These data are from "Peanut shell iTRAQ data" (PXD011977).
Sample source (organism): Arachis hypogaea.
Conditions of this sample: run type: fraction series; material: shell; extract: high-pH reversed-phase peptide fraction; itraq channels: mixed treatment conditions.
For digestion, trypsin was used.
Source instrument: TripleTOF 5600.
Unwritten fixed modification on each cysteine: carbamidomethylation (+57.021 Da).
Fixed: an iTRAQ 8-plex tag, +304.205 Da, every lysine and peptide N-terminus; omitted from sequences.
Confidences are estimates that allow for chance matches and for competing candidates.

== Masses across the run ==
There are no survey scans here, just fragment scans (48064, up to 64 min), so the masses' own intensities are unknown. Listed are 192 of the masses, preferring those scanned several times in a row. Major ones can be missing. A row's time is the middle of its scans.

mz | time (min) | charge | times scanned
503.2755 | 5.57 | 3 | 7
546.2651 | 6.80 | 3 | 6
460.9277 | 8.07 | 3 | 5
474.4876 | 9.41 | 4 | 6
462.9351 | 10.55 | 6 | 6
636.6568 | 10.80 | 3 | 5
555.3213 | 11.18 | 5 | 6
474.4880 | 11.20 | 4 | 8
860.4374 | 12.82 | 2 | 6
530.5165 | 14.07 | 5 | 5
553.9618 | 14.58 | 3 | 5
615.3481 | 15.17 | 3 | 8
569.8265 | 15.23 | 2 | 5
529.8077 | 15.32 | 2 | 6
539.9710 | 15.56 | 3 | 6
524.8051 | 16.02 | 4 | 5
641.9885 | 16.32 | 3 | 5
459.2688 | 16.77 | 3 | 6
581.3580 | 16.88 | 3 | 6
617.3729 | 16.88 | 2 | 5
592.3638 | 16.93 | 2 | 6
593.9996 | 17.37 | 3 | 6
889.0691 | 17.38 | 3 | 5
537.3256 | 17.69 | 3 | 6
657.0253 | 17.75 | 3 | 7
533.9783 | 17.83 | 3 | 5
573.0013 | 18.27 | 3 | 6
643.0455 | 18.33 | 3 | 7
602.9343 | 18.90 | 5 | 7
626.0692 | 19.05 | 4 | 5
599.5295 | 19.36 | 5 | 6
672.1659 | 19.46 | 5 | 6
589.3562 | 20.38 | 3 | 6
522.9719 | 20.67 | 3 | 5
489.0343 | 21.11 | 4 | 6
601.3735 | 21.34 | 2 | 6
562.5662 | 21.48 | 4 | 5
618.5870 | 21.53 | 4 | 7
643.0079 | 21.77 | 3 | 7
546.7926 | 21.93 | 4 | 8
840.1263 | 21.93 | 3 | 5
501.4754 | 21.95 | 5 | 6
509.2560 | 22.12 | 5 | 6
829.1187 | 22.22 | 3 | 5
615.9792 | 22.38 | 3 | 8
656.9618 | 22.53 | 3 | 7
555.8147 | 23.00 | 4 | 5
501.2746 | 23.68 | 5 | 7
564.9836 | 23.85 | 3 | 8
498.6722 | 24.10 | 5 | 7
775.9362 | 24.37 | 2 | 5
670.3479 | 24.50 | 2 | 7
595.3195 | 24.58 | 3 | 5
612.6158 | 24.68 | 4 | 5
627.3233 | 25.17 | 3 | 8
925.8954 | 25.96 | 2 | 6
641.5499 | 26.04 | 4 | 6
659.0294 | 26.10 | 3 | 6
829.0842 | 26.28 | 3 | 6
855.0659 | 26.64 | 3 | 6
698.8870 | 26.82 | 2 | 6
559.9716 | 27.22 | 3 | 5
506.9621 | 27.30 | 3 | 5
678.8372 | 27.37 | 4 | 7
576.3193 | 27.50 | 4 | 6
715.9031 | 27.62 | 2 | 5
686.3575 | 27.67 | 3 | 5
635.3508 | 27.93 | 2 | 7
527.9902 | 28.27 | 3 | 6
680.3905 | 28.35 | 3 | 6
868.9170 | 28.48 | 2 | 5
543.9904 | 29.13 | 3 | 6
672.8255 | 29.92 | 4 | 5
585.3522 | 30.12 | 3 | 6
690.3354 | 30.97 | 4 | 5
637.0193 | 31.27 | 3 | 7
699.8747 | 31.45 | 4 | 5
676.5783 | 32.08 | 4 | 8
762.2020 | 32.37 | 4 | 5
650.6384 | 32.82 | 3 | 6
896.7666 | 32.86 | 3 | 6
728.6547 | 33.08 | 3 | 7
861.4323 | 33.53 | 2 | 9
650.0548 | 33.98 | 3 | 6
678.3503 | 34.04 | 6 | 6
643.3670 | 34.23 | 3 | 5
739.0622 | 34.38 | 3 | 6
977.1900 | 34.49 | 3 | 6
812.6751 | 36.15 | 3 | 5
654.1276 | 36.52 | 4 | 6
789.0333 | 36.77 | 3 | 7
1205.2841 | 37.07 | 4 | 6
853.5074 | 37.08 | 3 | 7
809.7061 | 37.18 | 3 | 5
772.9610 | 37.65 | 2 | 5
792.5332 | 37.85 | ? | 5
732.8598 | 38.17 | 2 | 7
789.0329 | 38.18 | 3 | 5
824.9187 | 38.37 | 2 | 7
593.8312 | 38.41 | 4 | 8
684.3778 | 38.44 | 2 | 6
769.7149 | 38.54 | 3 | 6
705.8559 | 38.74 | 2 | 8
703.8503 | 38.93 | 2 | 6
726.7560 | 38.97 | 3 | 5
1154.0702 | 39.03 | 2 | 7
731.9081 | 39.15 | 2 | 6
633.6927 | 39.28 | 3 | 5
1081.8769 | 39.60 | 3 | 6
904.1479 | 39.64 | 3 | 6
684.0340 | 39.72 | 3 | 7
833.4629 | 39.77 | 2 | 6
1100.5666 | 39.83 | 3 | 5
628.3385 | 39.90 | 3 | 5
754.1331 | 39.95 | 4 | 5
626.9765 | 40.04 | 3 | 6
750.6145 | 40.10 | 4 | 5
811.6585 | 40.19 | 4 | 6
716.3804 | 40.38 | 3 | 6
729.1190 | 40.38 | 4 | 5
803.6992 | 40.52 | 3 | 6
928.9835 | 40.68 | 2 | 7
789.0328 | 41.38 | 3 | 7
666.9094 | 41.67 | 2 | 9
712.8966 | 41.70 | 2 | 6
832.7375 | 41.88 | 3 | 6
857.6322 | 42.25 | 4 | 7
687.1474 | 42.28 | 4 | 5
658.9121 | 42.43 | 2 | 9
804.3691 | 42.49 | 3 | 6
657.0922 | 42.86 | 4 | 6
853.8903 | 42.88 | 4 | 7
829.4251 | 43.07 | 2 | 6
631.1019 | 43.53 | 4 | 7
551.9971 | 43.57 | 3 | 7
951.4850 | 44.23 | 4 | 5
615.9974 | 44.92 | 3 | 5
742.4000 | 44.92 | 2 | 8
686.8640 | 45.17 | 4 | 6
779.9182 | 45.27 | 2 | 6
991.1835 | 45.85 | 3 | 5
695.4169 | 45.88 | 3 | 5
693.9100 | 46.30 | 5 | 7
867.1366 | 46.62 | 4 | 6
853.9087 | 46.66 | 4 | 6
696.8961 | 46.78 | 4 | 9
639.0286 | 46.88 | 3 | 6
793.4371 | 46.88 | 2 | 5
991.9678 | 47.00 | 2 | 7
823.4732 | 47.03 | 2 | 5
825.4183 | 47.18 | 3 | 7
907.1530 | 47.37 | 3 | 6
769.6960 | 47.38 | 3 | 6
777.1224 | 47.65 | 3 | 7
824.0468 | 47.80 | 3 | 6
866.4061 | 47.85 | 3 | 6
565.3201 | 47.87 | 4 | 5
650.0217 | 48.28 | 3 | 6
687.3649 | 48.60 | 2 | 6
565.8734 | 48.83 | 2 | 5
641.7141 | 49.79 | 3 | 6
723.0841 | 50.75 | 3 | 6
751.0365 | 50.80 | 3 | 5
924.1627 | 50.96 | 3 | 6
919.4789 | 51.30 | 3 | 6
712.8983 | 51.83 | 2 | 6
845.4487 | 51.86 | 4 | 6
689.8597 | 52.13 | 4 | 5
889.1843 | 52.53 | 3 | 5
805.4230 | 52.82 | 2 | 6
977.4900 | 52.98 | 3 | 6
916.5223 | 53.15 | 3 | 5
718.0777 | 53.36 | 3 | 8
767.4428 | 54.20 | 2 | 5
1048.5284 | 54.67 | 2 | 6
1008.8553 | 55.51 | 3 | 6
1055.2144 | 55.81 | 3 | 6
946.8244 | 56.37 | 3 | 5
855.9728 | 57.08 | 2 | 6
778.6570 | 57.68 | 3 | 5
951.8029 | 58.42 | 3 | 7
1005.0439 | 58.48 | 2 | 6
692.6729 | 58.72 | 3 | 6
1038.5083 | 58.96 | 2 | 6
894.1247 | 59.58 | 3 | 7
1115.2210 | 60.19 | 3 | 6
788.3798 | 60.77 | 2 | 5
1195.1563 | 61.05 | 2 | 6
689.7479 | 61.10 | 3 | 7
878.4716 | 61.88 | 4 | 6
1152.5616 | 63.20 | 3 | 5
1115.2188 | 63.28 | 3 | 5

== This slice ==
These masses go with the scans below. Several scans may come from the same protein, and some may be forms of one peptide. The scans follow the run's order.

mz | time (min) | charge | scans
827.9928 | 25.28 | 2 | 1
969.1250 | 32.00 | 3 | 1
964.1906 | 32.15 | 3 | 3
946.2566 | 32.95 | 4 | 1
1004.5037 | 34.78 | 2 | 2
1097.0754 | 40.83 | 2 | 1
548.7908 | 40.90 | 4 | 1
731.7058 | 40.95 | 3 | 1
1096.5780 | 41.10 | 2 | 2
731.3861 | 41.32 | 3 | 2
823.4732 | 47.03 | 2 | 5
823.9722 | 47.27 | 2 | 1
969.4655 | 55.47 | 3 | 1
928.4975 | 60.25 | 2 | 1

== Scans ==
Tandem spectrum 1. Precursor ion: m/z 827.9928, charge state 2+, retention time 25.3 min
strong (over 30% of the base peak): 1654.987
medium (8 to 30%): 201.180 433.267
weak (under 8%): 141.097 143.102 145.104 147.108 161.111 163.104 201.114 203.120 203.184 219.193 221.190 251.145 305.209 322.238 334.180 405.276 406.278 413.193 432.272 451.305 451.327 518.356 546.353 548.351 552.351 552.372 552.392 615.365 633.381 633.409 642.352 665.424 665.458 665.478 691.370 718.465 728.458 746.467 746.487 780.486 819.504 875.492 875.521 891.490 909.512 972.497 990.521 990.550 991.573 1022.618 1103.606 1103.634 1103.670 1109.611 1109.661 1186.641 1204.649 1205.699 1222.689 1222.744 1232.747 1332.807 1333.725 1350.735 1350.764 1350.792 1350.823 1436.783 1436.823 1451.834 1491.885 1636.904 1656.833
Peak assignments: 451.327 is y1; 552.372 is y2; 665.458 is y3; 780.486 is y4; 909.512 is y5; 1022.618 is y6; 1109.661 is y7; 1222.744 is y8; 433.267 is b1; 546.353 is b2; 633.381 is b3; 746.467 is b4; 875.521 is b5; 990.550 is b6; 1103.634 is b7; 1204.649 is b8; 1205.699 is y8-NH3; 615.365 is b3-H2O; 728.458 is b4-H2O; 1186.641 is b8-H2O; 405.276 is a1; 518.356 is a2; 819.504 is parent-NH3++; 1654.987 is parent
Suggested sequence: QLSLEDLTK
Match confidence: 0.99
From: Vesicle-fusing ATPase (Ahy_B03g063224, A0A444ZWR3)

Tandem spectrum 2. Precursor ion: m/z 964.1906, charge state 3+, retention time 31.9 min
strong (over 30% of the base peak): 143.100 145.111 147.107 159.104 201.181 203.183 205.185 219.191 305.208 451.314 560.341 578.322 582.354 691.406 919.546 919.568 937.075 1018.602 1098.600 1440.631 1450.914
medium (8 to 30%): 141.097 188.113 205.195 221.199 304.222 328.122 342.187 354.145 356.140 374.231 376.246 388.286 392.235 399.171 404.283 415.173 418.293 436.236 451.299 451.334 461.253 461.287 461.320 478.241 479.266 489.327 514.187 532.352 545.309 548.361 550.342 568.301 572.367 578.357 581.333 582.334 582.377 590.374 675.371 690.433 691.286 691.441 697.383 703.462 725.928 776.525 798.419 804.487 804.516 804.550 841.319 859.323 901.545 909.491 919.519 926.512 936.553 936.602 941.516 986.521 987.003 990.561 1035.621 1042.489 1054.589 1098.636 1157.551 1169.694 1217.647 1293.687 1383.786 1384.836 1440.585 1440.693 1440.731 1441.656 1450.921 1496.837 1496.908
Peak assignments: 451.314 is y1; 582.354 is y2; 697.383 is y3; 798.419 is y4; 1042.489 is y6; 1157.551 is y7; 986.521 is y11++; 691.441 is b4; 804.516 is b5; 919.546 is b6; 1018.602 is b7; 1450.914 is b8; 560.341 is b3-H2O; 901.545 is b6-H2O; 550.342 is a3
Suggested sequence: SSVLLDVKPWDDETDMK
Match confidence: 0.99
From: Translation elongation factor EF1B beta/delta subunit guanine nucleotide exchange domain-containing protein (Ahy_B03g068326, A0A445A9D0)

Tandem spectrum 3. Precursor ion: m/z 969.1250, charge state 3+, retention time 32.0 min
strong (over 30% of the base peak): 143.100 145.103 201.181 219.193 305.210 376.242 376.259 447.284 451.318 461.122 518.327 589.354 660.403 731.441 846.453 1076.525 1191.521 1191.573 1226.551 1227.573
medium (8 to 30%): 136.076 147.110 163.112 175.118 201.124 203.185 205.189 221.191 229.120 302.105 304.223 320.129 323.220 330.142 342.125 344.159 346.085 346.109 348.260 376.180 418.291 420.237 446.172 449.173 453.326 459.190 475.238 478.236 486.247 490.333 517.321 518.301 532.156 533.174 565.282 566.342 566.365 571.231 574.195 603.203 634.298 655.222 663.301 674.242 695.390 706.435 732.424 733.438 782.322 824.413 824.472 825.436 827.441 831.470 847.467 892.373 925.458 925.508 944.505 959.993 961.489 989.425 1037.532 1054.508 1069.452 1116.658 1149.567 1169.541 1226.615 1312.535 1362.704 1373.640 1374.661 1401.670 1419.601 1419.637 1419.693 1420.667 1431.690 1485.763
Peak assignments: 451.318 is y1; 566.342 is y2; 695.390 is y3; 824.413 is y4; 925.458 is y5; 1054.508 is y6; 1169.541 is y7; 1226.551 is y8; 1373.640 is y9; 376.242 is b1; 447.284 is b2; 518.327 is b3; 589.354 is b4; 660.403 is b5; 731.441 is b6; 846.453 is b7; 961.489 is b8; 1076.525 is b9; 1191.521 is b10; 1419.637 is b12; 1401.670 is b12-H2O; 348.260 is a1; 490.333 is a3; 346.085 is int DDD; 305.210 is intact tag
Suggested sequence: AAAAAADDDDLDLFGDETEEDK
Match confidence: 0.99
From: Translation elongation factor EF1B beta/delta subunit guanine nucleotide exchange domain-containing protein (Ahy_B03g068326, A0A445A9D0)

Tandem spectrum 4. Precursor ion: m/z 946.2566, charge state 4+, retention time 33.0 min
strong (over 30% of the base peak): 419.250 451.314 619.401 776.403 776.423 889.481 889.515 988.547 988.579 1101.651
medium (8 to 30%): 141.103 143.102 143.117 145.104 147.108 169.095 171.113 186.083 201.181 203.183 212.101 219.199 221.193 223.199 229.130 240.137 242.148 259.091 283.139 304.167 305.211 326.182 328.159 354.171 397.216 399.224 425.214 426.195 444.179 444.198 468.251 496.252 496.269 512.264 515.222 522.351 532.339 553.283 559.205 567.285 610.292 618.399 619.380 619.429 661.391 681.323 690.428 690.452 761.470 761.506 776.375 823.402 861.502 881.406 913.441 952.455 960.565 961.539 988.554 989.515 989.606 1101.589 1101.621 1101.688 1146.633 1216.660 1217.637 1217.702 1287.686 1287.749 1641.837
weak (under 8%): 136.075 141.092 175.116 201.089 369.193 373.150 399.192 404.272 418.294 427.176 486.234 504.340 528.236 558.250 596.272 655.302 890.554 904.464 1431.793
Peak assignments: 451.314 is y1; 522.351 is y2; 619.401 is y3; 690.452 is y4; 761.470 is y5; 961.539 is y7; 1146.633 is y10; 1217.702 is y11; 419.250 is b1; 532.339 is b2; 661.391 is b3; 776.403 is b4; 889.481 is b5; 988.554 is b6; 1101.651 is b7; 1641.837 is b15-NH3; 504.340 is a2; 960.565 is a6; 242.148 is int AVA; 283.139 is int PAGG; 354.171 is int PAGGA; 425.214 is int PAGGAA; 305.211 is intact tag
Suggested sequence: NIEDLVLNAGSGGGGAVAVAAPAGGAAAGGAAEAAPAK
Match confidence: 0.90
From: 60S acidic ribosomal protein (Ahy_A10g048965, A0A445B6A4)

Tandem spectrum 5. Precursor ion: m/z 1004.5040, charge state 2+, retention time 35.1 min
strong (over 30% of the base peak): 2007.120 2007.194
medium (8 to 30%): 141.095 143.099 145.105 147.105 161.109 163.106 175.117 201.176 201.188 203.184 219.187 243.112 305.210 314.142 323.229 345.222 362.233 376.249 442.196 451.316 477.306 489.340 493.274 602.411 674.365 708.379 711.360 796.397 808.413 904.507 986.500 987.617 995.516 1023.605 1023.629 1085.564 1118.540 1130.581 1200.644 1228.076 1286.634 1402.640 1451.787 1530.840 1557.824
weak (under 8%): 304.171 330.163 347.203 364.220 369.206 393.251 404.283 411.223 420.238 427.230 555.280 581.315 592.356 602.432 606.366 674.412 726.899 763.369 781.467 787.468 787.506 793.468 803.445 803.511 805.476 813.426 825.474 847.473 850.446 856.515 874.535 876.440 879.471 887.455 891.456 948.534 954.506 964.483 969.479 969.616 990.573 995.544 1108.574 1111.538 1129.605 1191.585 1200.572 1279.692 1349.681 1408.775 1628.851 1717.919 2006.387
Peak assignments: 175.117 is y1; 347.203 is y3; 411.223 is y7++; 1085.564 is y9; 1200.572 is y10; 1402.640 is y12; 362.233 is b1; 493.274 is b2; 606.366 is b3; 808.413 is b5; 1286.634 is b9; 803.445 is y7-H2O; 995.516 is parent-H2O++; 305.210 is intact tag
Suggested sequence: GMISDDTYVVFETAR
Match confidence: 0.90
From: Vesicle-fusing ATPase (Ahy_B03g063224, A0A444ZWR3)

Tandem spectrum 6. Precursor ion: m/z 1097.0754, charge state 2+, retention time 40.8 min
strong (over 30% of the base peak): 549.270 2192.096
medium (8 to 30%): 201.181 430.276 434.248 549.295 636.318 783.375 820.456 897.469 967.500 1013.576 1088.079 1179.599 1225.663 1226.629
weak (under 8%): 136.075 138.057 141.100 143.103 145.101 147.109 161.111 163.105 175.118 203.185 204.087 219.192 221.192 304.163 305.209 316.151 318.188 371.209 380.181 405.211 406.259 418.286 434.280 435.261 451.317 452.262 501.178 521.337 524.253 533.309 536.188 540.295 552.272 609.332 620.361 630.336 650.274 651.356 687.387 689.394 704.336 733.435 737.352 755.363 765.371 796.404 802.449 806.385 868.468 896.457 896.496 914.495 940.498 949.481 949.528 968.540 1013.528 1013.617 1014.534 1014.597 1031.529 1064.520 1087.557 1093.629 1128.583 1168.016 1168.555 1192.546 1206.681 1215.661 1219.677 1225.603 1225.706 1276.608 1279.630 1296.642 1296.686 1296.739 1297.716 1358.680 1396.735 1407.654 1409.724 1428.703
Peak assignments: 175.118 is y1; 430.276 is y4; 687.387 is y6; 914.495 is y8; 1013.576 is y9; 1128.583 is y10; 1225.663 is y11; 1296.686 is y12; 434.248 is b1; 636.318 is b3; 783.375 is b4; 896.457 is b5; 967.500 is b6; 1179.599 is b8; 896.496 is y8-H2O; 897.469 is y8-NH3; 765.371 is b4-H2O; 949.481 is b6-H2O; 406.259 is a1; 868.468 is a5; 1087.557 is parent-H2O++; 1088.079 is parent-NH3++; 305.209 is intact tag
Suggested sequence: EN[Deamidated]SFLAPDVNLQELAAR via the M+1 peak
Match confidence: 0.90
From: Vesicle-fusing ATPase (Ahy_B03g063224, A0A444ZWR3)

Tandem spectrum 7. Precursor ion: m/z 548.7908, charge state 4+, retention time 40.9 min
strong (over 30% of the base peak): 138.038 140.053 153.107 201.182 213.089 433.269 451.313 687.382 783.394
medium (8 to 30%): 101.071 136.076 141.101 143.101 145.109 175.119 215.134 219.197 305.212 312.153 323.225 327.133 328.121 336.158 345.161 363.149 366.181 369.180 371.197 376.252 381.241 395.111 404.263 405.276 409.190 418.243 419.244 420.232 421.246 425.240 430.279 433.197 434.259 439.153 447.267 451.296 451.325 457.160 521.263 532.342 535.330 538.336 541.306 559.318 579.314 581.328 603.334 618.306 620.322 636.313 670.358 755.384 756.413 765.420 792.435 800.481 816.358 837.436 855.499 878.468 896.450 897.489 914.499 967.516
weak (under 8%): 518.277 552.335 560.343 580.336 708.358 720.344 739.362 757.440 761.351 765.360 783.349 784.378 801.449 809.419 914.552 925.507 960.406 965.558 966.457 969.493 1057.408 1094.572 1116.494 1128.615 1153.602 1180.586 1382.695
Peak assignments: 175.119 is y1; 430.279 is y4; 559.318 is y5; 687.382 is y6; 914.499 is y8; 1128.615 is y10; 434.259 is b1; 636.313 is b3; 783.394 is b4; 896.450 is b5; 967.516 is b6; 541.306 is y5-H2O; 670.358 is y6-NH3; 897.489 is y8-NH3; 618.306 is b3-H2O; 765.360 is b4-H2O; 878.468 is b5-H2O; 371.197 is int LQE; 101.071 is imm(Q); 305.212 is intact tag
Suggested sequence: EN[Deamidated]SFLAPDVNLQELAAR
Match confidence: 0.98
From: Vesicle-fusing ATPase (Ahy_B03g063224, A0A444ZWR3)

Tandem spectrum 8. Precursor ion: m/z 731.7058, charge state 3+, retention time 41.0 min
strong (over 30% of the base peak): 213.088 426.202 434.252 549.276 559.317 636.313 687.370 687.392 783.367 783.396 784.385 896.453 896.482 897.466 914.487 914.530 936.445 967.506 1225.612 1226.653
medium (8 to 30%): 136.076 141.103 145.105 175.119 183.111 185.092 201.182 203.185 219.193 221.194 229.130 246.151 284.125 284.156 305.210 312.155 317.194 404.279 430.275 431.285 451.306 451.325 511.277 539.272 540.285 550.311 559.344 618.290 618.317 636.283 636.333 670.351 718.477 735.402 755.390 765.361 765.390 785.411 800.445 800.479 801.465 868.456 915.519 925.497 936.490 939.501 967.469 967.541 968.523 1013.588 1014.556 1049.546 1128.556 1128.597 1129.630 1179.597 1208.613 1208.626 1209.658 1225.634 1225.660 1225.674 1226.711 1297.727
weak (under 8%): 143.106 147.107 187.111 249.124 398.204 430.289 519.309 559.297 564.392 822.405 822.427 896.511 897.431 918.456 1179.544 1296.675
Peak assignments: 175.119 is y1; 246.151 is y2; 317.194 is y3; 430.275 is y4; 559.317 is y5; 687.370 is y6; 914.487 is y8; 1013.588 is y9; 1128.597 is y10; 1225.660 is y11; 1296.675 is y12; 822.427 is y15++; 434.252 is b1; 549.276 is b2; 636.313 is b3; 783.396 is b4; 896.453 is b5; 967.506 is b6; 1179.597 is b8; 229.130 is y2-NH3; 670.351 is y6-NH3; 896.482 is y8-H2O; 897.466 is y8-NH3; 1208.626 is y11-NH3; 765.361 is b4-H2O; 755.390 is a4; 939.501 is a6; 284.125 is int APD; 312.155 is int PDV; 305.210 is intact tag
Suggested sequence: EN[Deamidated]SFLAPDVNLQELAAR via the M+1 peak
Match confidence: 0.75
Could also be: EN[Deamidated]SFLAPDVN[Deamidated]LQELAAR [0.10]
The extra dalton could be deamidation or an isotope peak.
From: Vesicle-fusing ATPase (Ahy_B03g063224, A0A444ZWR3)

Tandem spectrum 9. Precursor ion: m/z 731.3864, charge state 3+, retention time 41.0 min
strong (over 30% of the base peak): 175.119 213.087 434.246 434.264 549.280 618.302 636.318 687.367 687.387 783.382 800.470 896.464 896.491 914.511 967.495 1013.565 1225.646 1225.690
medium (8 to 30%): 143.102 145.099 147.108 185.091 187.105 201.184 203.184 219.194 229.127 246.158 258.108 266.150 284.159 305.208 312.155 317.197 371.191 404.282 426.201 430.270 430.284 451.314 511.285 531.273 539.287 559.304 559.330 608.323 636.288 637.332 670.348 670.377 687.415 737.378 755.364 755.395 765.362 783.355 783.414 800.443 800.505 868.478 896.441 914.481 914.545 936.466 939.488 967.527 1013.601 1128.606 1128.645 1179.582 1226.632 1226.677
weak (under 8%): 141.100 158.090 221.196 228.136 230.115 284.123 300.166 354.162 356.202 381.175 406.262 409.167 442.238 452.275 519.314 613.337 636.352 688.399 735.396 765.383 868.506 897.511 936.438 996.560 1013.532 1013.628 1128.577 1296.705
The same neutral mass as scan 7, in a different charge state and at about the same time. Recurring here: that scan's b5, b6, y1, y4, y5, y6, y8 and y10.
Peak assignments: 175.119 is y1; 246.158 is y2; 317.197 is y3; 430.284 is y4; 559.330 is y5; 687.387 is y6; 800.470 is y7; 914.511 is y8; 1013.565 is y9; 1128.606 is y10; 1225.646 is y11; 613.337 is y11++; 1296.705 is y12; 434.264 is b1; 549.280 is b2; 636.318 is b3; 783.382 is b4; 896.464 is b5; 967.495 is b6; 1179.582 is b8; 158.090 is y1-NH3; 229.127 is y2-NH3; 300.166 is y3-NH3; 670.348 is y6-NH3; 896.491 is y8-H2O; 996.560 is y9-NH3; 531.273 is b2-H2O; 618.302 is b3-H2O; 765.362 is b4-H2O; 406.262 is a1; 608.323 is a3; 755.395 is a4; 868.478 is a5; 185.091 is int PD-CO; 213.087 is int PD; 228.136 is int NL; 230.115 is int QE-CO; 258.108 is int QE; 284.123 is int APD; 312.155 is int PDV; 371.191 is int LQE; 426.201 is int PDVN; 539.287 is int PDVNL
Suggested sequence: EN[Deamidated]SFLAPDVNLQELAAR
Match confidence: 0.99
From: Vesicle-fusing ATPase (Ahy_B03g063224, A0A444ZWR3)

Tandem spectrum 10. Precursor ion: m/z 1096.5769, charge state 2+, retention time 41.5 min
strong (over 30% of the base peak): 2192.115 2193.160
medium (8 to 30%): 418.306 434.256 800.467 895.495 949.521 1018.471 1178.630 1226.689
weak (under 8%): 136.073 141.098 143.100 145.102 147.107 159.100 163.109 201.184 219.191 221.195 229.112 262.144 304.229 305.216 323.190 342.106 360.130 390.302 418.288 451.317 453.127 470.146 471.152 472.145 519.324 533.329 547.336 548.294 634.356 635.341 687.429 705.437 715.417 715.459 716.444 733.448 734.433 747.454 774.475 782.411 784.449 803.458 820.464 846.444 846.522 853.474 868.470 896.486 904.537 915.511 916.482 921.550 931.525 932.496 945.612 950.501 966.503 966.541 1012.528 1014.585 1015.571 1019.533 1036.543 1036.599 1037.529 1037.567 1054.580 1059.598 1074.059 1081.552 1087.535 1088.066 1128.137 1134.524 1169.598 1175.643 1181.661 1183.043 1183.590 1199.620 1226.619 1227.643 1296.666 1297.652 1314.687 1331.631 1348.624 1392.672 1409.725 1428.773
Peak assignments: none
Suggested sequence: unknown

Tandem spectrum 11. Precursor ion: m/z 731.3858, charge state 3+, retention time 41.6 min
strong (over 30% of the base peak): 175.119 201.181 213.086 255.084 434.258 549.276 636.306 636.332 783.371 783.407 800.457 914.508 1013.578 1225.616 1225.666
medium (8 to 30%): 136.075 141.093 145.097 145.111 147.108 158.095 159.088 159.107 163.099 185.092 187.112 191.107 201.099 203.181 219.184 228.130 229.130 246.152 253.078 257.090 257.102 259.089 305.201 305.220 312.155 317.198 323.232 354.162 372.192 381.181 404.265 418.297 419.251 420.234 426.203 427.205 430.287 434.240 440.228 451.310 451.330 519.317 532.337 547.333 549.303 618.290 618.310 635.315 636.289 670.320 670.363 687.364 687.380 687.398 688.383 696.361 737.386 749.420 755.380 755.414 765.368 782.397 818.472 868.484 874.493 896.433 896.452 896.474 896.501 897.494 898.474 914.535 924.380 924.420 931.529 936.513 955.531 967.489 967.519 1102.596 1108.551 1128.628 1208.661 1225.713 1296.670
The same neutral mass as scan 7, in a different charge state. Recurring here: that scan's b1, b3, b6, y1, y6 and y8.
Peak assignments: 175.119 is y1; 246.152 is y2; 317.198 is y3; 687.380 is y6; 800.457 is y7; 914.508 is y8; 1013.578 is y9; 1225.666 is y11; 1296.670 is y12; 434.258 is b1; 549.276 is b2; 636.306 is b3; 783.371 is b4; 896.474 is b5; 967.519 is b6; 158.095 is y1-NH3; 229.130 is y2-NH3; 670.363 is y6-NH3; 896.501 is y8-H2O; 897.494 is y8-NH3; 618.310 is b3-H2O; 765.368 is b4-H2O; 312.155 is int PDV
Suggested sequence: EN[Deamidated]SFLAPDVNLQELAAR
Match confidence: 0.99
From: Vesicle-fusing ATPase (Ahy_B03g063224, A0A444ZWR3)

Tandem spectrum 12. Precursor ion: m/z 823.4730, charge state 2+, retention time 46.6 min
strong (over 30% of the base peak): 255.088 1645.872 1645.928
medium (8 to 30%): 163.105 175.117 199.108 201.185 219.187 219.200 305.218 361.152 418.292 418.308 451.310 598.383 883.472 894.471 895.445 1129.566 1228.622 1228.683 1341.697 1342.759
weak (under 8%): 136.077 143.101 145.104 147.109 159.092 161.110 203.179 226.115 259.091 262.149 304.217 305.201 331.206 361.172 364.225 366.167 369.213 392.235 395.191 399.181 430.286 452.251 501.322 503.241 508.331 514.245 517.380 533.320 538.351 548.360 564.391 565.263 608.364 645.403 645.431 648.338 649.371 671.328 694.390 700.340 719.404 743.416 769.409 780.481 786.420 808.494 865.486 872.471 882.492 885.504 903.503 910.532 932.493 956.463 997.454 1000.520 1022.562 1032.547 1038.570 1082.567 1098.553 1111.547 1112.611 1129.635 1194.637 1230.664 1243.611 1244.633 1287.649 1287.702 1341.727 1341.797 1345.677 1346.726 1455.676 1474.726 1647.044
Peak assignments: 175.117 is y1; 331.206 is y3; 501.322 is y5; 872.471 is y8; 1129.566 is y10; 1228.622 is y11; 418.292 is b1; 645.431 is b3; 903.503 is b5; 1111.547 is y10-H2O; 885.504 is b5-H2O; 1645.928 is parent
Suggested sequence: IVQEELEAVVGR
Match confidence: 0.75
Could also be: anything else [0.25]
From: Flavonoid 3'-monooxygenase (Ahy_A01g002641, A0A445ERE2), if the peptide is right

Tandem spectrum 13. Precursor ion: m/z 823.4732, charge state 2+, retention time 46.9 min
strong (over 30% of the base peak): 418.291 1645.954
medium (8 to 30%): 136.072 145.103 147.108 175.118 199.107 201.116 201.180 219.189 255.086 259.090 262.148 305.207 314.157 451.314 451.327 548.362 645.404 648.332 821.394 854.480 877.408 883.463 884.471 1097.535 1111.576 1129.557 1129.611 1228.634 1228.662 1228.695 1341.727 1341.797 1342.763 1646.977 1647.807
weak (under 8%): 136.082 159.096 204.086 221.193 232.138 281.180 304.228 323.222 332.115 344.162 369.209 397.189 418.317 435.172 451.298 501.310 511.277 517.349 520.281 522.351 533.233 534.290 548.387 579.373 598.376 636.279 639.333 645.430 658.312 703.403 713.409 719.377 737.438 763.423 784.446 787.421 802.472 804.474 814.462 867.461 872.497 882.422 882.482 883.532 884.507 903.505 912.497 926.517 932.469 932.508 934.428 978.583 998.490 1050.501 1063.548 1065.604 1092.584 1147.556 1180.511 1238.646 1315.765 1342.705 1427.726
Peak assignments: 175.118 is y1; 232.138 is y2; 501.310 is y5; 872.497 is y8; 1228.662 is y11; 418.291 is b1; 645.430 is b3; 903.505 is b5; 1315.765 is b9; 854.480 is y8-H2O; 1111.576 is y10-H2O; 814.462 is parent-H2O++
Suggested sequence: IVQEELEAVVGR
Match confidence: 0.85
Could also be: anything else [0.15]
From: Flavonoid 3'-monooxygenase (Ahy_A01g002641, A0A445ERE2)

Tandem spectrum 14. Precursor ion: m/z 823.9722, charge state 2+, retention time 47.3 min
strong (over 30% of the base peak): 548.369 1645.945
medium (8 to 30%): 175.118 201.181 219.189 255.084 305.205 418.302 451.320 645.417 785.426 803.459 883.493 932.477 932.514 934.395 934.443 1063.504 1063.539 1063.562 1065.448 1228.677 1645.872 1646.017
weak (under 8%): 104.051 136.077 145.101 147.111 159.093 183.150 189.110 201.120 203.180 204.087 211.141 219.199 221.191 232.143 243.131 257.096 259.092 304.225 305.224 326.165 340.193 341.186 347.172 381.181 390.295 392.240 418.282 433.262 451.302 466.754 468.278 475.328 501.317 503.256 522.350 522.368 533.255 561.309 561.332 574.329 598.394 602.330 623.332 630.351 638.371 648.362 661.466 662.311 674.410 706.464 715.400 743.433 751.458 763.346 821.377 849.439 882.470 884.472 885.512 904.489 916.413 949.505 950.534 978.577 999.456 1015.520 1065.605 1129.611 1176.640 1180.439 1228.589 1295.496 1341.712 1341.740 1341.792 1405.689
Peak assignments: 175.118 is y1; 232.143 is y2; 501.317 is y5; 630.351 is y6; 743.433 is y7; 1228.677 is y11; 418.302 is b1; 645.417 is b3; 885.512 is b5-H2O; 390.295 is a1; 1645.945 is parent
Suggested sequence: IVQEELEAVVGR via the M+1 peak
Match confidence: 0.65
Could also be: anything else [0.35]
From: Flavonoid 3'-monooxygenase (Ahy_A01g002641, A0A445ERE2), if the peptide is right

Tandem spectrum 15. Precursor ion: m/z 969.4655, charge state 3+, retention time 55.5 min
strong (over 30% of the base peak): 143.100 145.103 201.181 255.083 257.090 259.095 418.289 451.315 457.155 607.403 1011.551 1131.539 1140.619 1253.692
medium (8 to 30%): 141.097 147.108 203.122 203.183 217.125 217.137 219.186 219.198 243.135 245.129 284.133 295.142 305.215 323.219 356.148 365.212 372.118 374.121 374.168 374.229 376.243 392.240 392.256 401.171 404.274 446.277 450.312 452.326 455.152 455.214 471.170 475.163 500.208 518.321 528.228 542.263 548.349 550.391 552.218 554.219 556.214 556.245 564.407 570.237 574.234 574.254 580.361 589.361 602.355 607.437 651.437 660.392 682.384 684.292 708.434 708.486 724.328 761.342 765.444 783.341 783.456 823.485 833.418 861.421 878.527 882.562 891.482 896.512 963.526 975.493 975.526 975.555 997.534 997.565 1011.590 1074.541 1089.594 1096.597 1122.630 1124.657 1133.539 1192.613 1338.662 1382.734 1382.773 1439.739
Peak assignments: none
Suggested sequence: not identified

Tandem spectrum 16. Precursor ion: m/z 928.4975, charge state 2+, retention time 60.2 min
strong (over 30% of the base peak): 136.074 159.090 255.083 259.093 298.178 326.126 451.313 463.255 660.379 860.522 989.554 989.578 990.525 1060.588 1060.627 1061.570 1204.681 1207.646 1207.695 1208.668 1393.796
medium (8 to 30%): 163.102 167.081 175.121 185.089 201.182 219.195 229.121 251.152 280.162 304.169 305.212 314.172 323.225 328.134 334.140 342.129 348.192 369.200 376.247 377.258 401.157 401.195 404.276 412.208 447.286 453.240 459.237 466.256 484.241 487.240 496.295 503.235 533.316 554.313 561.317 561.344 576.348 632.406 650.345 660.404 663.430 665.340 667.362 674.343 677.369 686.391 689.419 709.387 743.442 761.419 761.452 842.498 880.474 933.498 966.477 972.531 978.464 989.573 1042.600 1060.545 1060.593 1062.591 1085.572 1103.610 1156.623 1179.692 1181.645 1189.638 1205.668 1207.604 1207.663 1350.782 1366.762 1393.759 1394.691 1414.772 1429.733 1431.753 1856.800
Peak assignments: 463.255 is y4; 376.247 is b1; 447.286 is b2; 660.404 is b4; 761.452 is b5; 860.522 is b6; 989.554 is b7; 1060.593 is b8; 1207.663 is b9; 1393.759 is b10; 348.192 is y3-H2O; 978.464 is y8-H2O; 743.442 is b5-H2O; 842.498 is b6-H2O; 972.531 is b7-NH3; 1042.600 is b8-H2O; 1189.638 is b9-H2O; 632.406 is a4; 298.178 is int PSL; 159.090 is imm(W); 305.212 is intact tag
Suggested sequence: AANVTVEAFWPSLF
Match confidence: 0.99
From: 60S acidic ribosomal protein (Ahy_A10g048965, A0A445B6A4)

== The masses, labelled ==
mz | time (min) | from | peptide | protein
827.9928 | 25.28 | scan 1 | QLSLEDLTK | Vesicle-fusing ATPase (A0A444ZWR3)
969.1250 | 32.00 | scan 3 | AAAAAADDDDLDLFGDETEEDK | Translation elongation factor EF1B beta/delta subunit guanine nucleotide exchange domain-containing protein (A0A445A9D0)
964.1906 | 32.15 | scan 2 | SSVLLDVKPWDDETDMK | Translation elongation factor EF1B beta/delta subunit guanine nucleotide exchange domain-containing protein (A0A445A9D0)
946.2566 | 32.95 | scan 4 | NIEDLVLNAGSGGGGAVAVAAPAGGAAAGGAAEAAPAK | 60S acidic ribosomal protein (A0A445B6A4)
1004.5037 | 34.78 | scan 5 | GMISDDTYVVFETAR | Vesicle-fusing ATPase (A0A444ZWR3)
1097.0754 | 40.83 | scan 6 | EN[Deamidated]SFLAPDVNLQELAAR via the M+1 peak | Vesicle-fusing ATPase (A0A444ZWR3)
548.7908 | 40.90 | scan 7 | EN[Deamidated]SFLAPDVNLQELAAR | Vesicle-fusing ATPase (A0A444ZWR3)
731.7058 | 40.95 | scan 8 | EN[Deamidated]SFLAPDVNLQELAAR via the M+1 peak (uncertain) | Vesicle-fusing ATPase (A0A444ZWR3)
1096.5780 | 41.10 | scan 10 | unknown | -
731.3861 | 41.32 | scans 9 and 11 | EN[Deamidated]SFLAPDVNLQELAAR | Vesicle-fusing ATPase (A0A444ZWR3)
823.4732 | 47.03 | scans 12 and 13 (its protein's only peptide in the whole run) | IVQEELEAVVGR | Flavonoid 3'-monooxygenase (A0A445ERE2) (rests on one peptide)
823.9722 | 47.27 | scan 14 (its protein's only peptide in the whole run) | IVQEELEAVVGR via the M+1 peak (uncertain) | Flavonoid 3'-monooxygenase (A0A445ERE2), if the peptide is right (rests on one peptide)
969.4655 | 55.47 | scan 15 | unknown | -
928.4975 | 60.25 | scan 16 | AANVTVEAFWPSLF | 60S acidic ribosomal protein (A0A445B6A4)

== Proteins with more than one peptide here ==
- Scans 1, 5, 6, 7, 8, 9 and 11: 3 peptides of Vesicle-fusing ATPase (Ahy_B03g063224, A0A444ZWR3). These scans cover residues 182-196, 422-438 and 462-470 of its 748 residues.
- Scans 2 and 3: 2 peptides of Translation elongation factor EF1B beta/delta subunit guanine nucleotide exchange domain-containing protein (Ahy_B03g068326, A0A445A9D0). These scans cover residues 92-113 and 134-150 of its 222 residues.
- Scans 4 and 16: 2 peptides of 60S acidic ribosomal protein (Ahy_A10g048965, A0A445B6A4). These scans cover residues 33-46 and 54-91 of its 112 residues.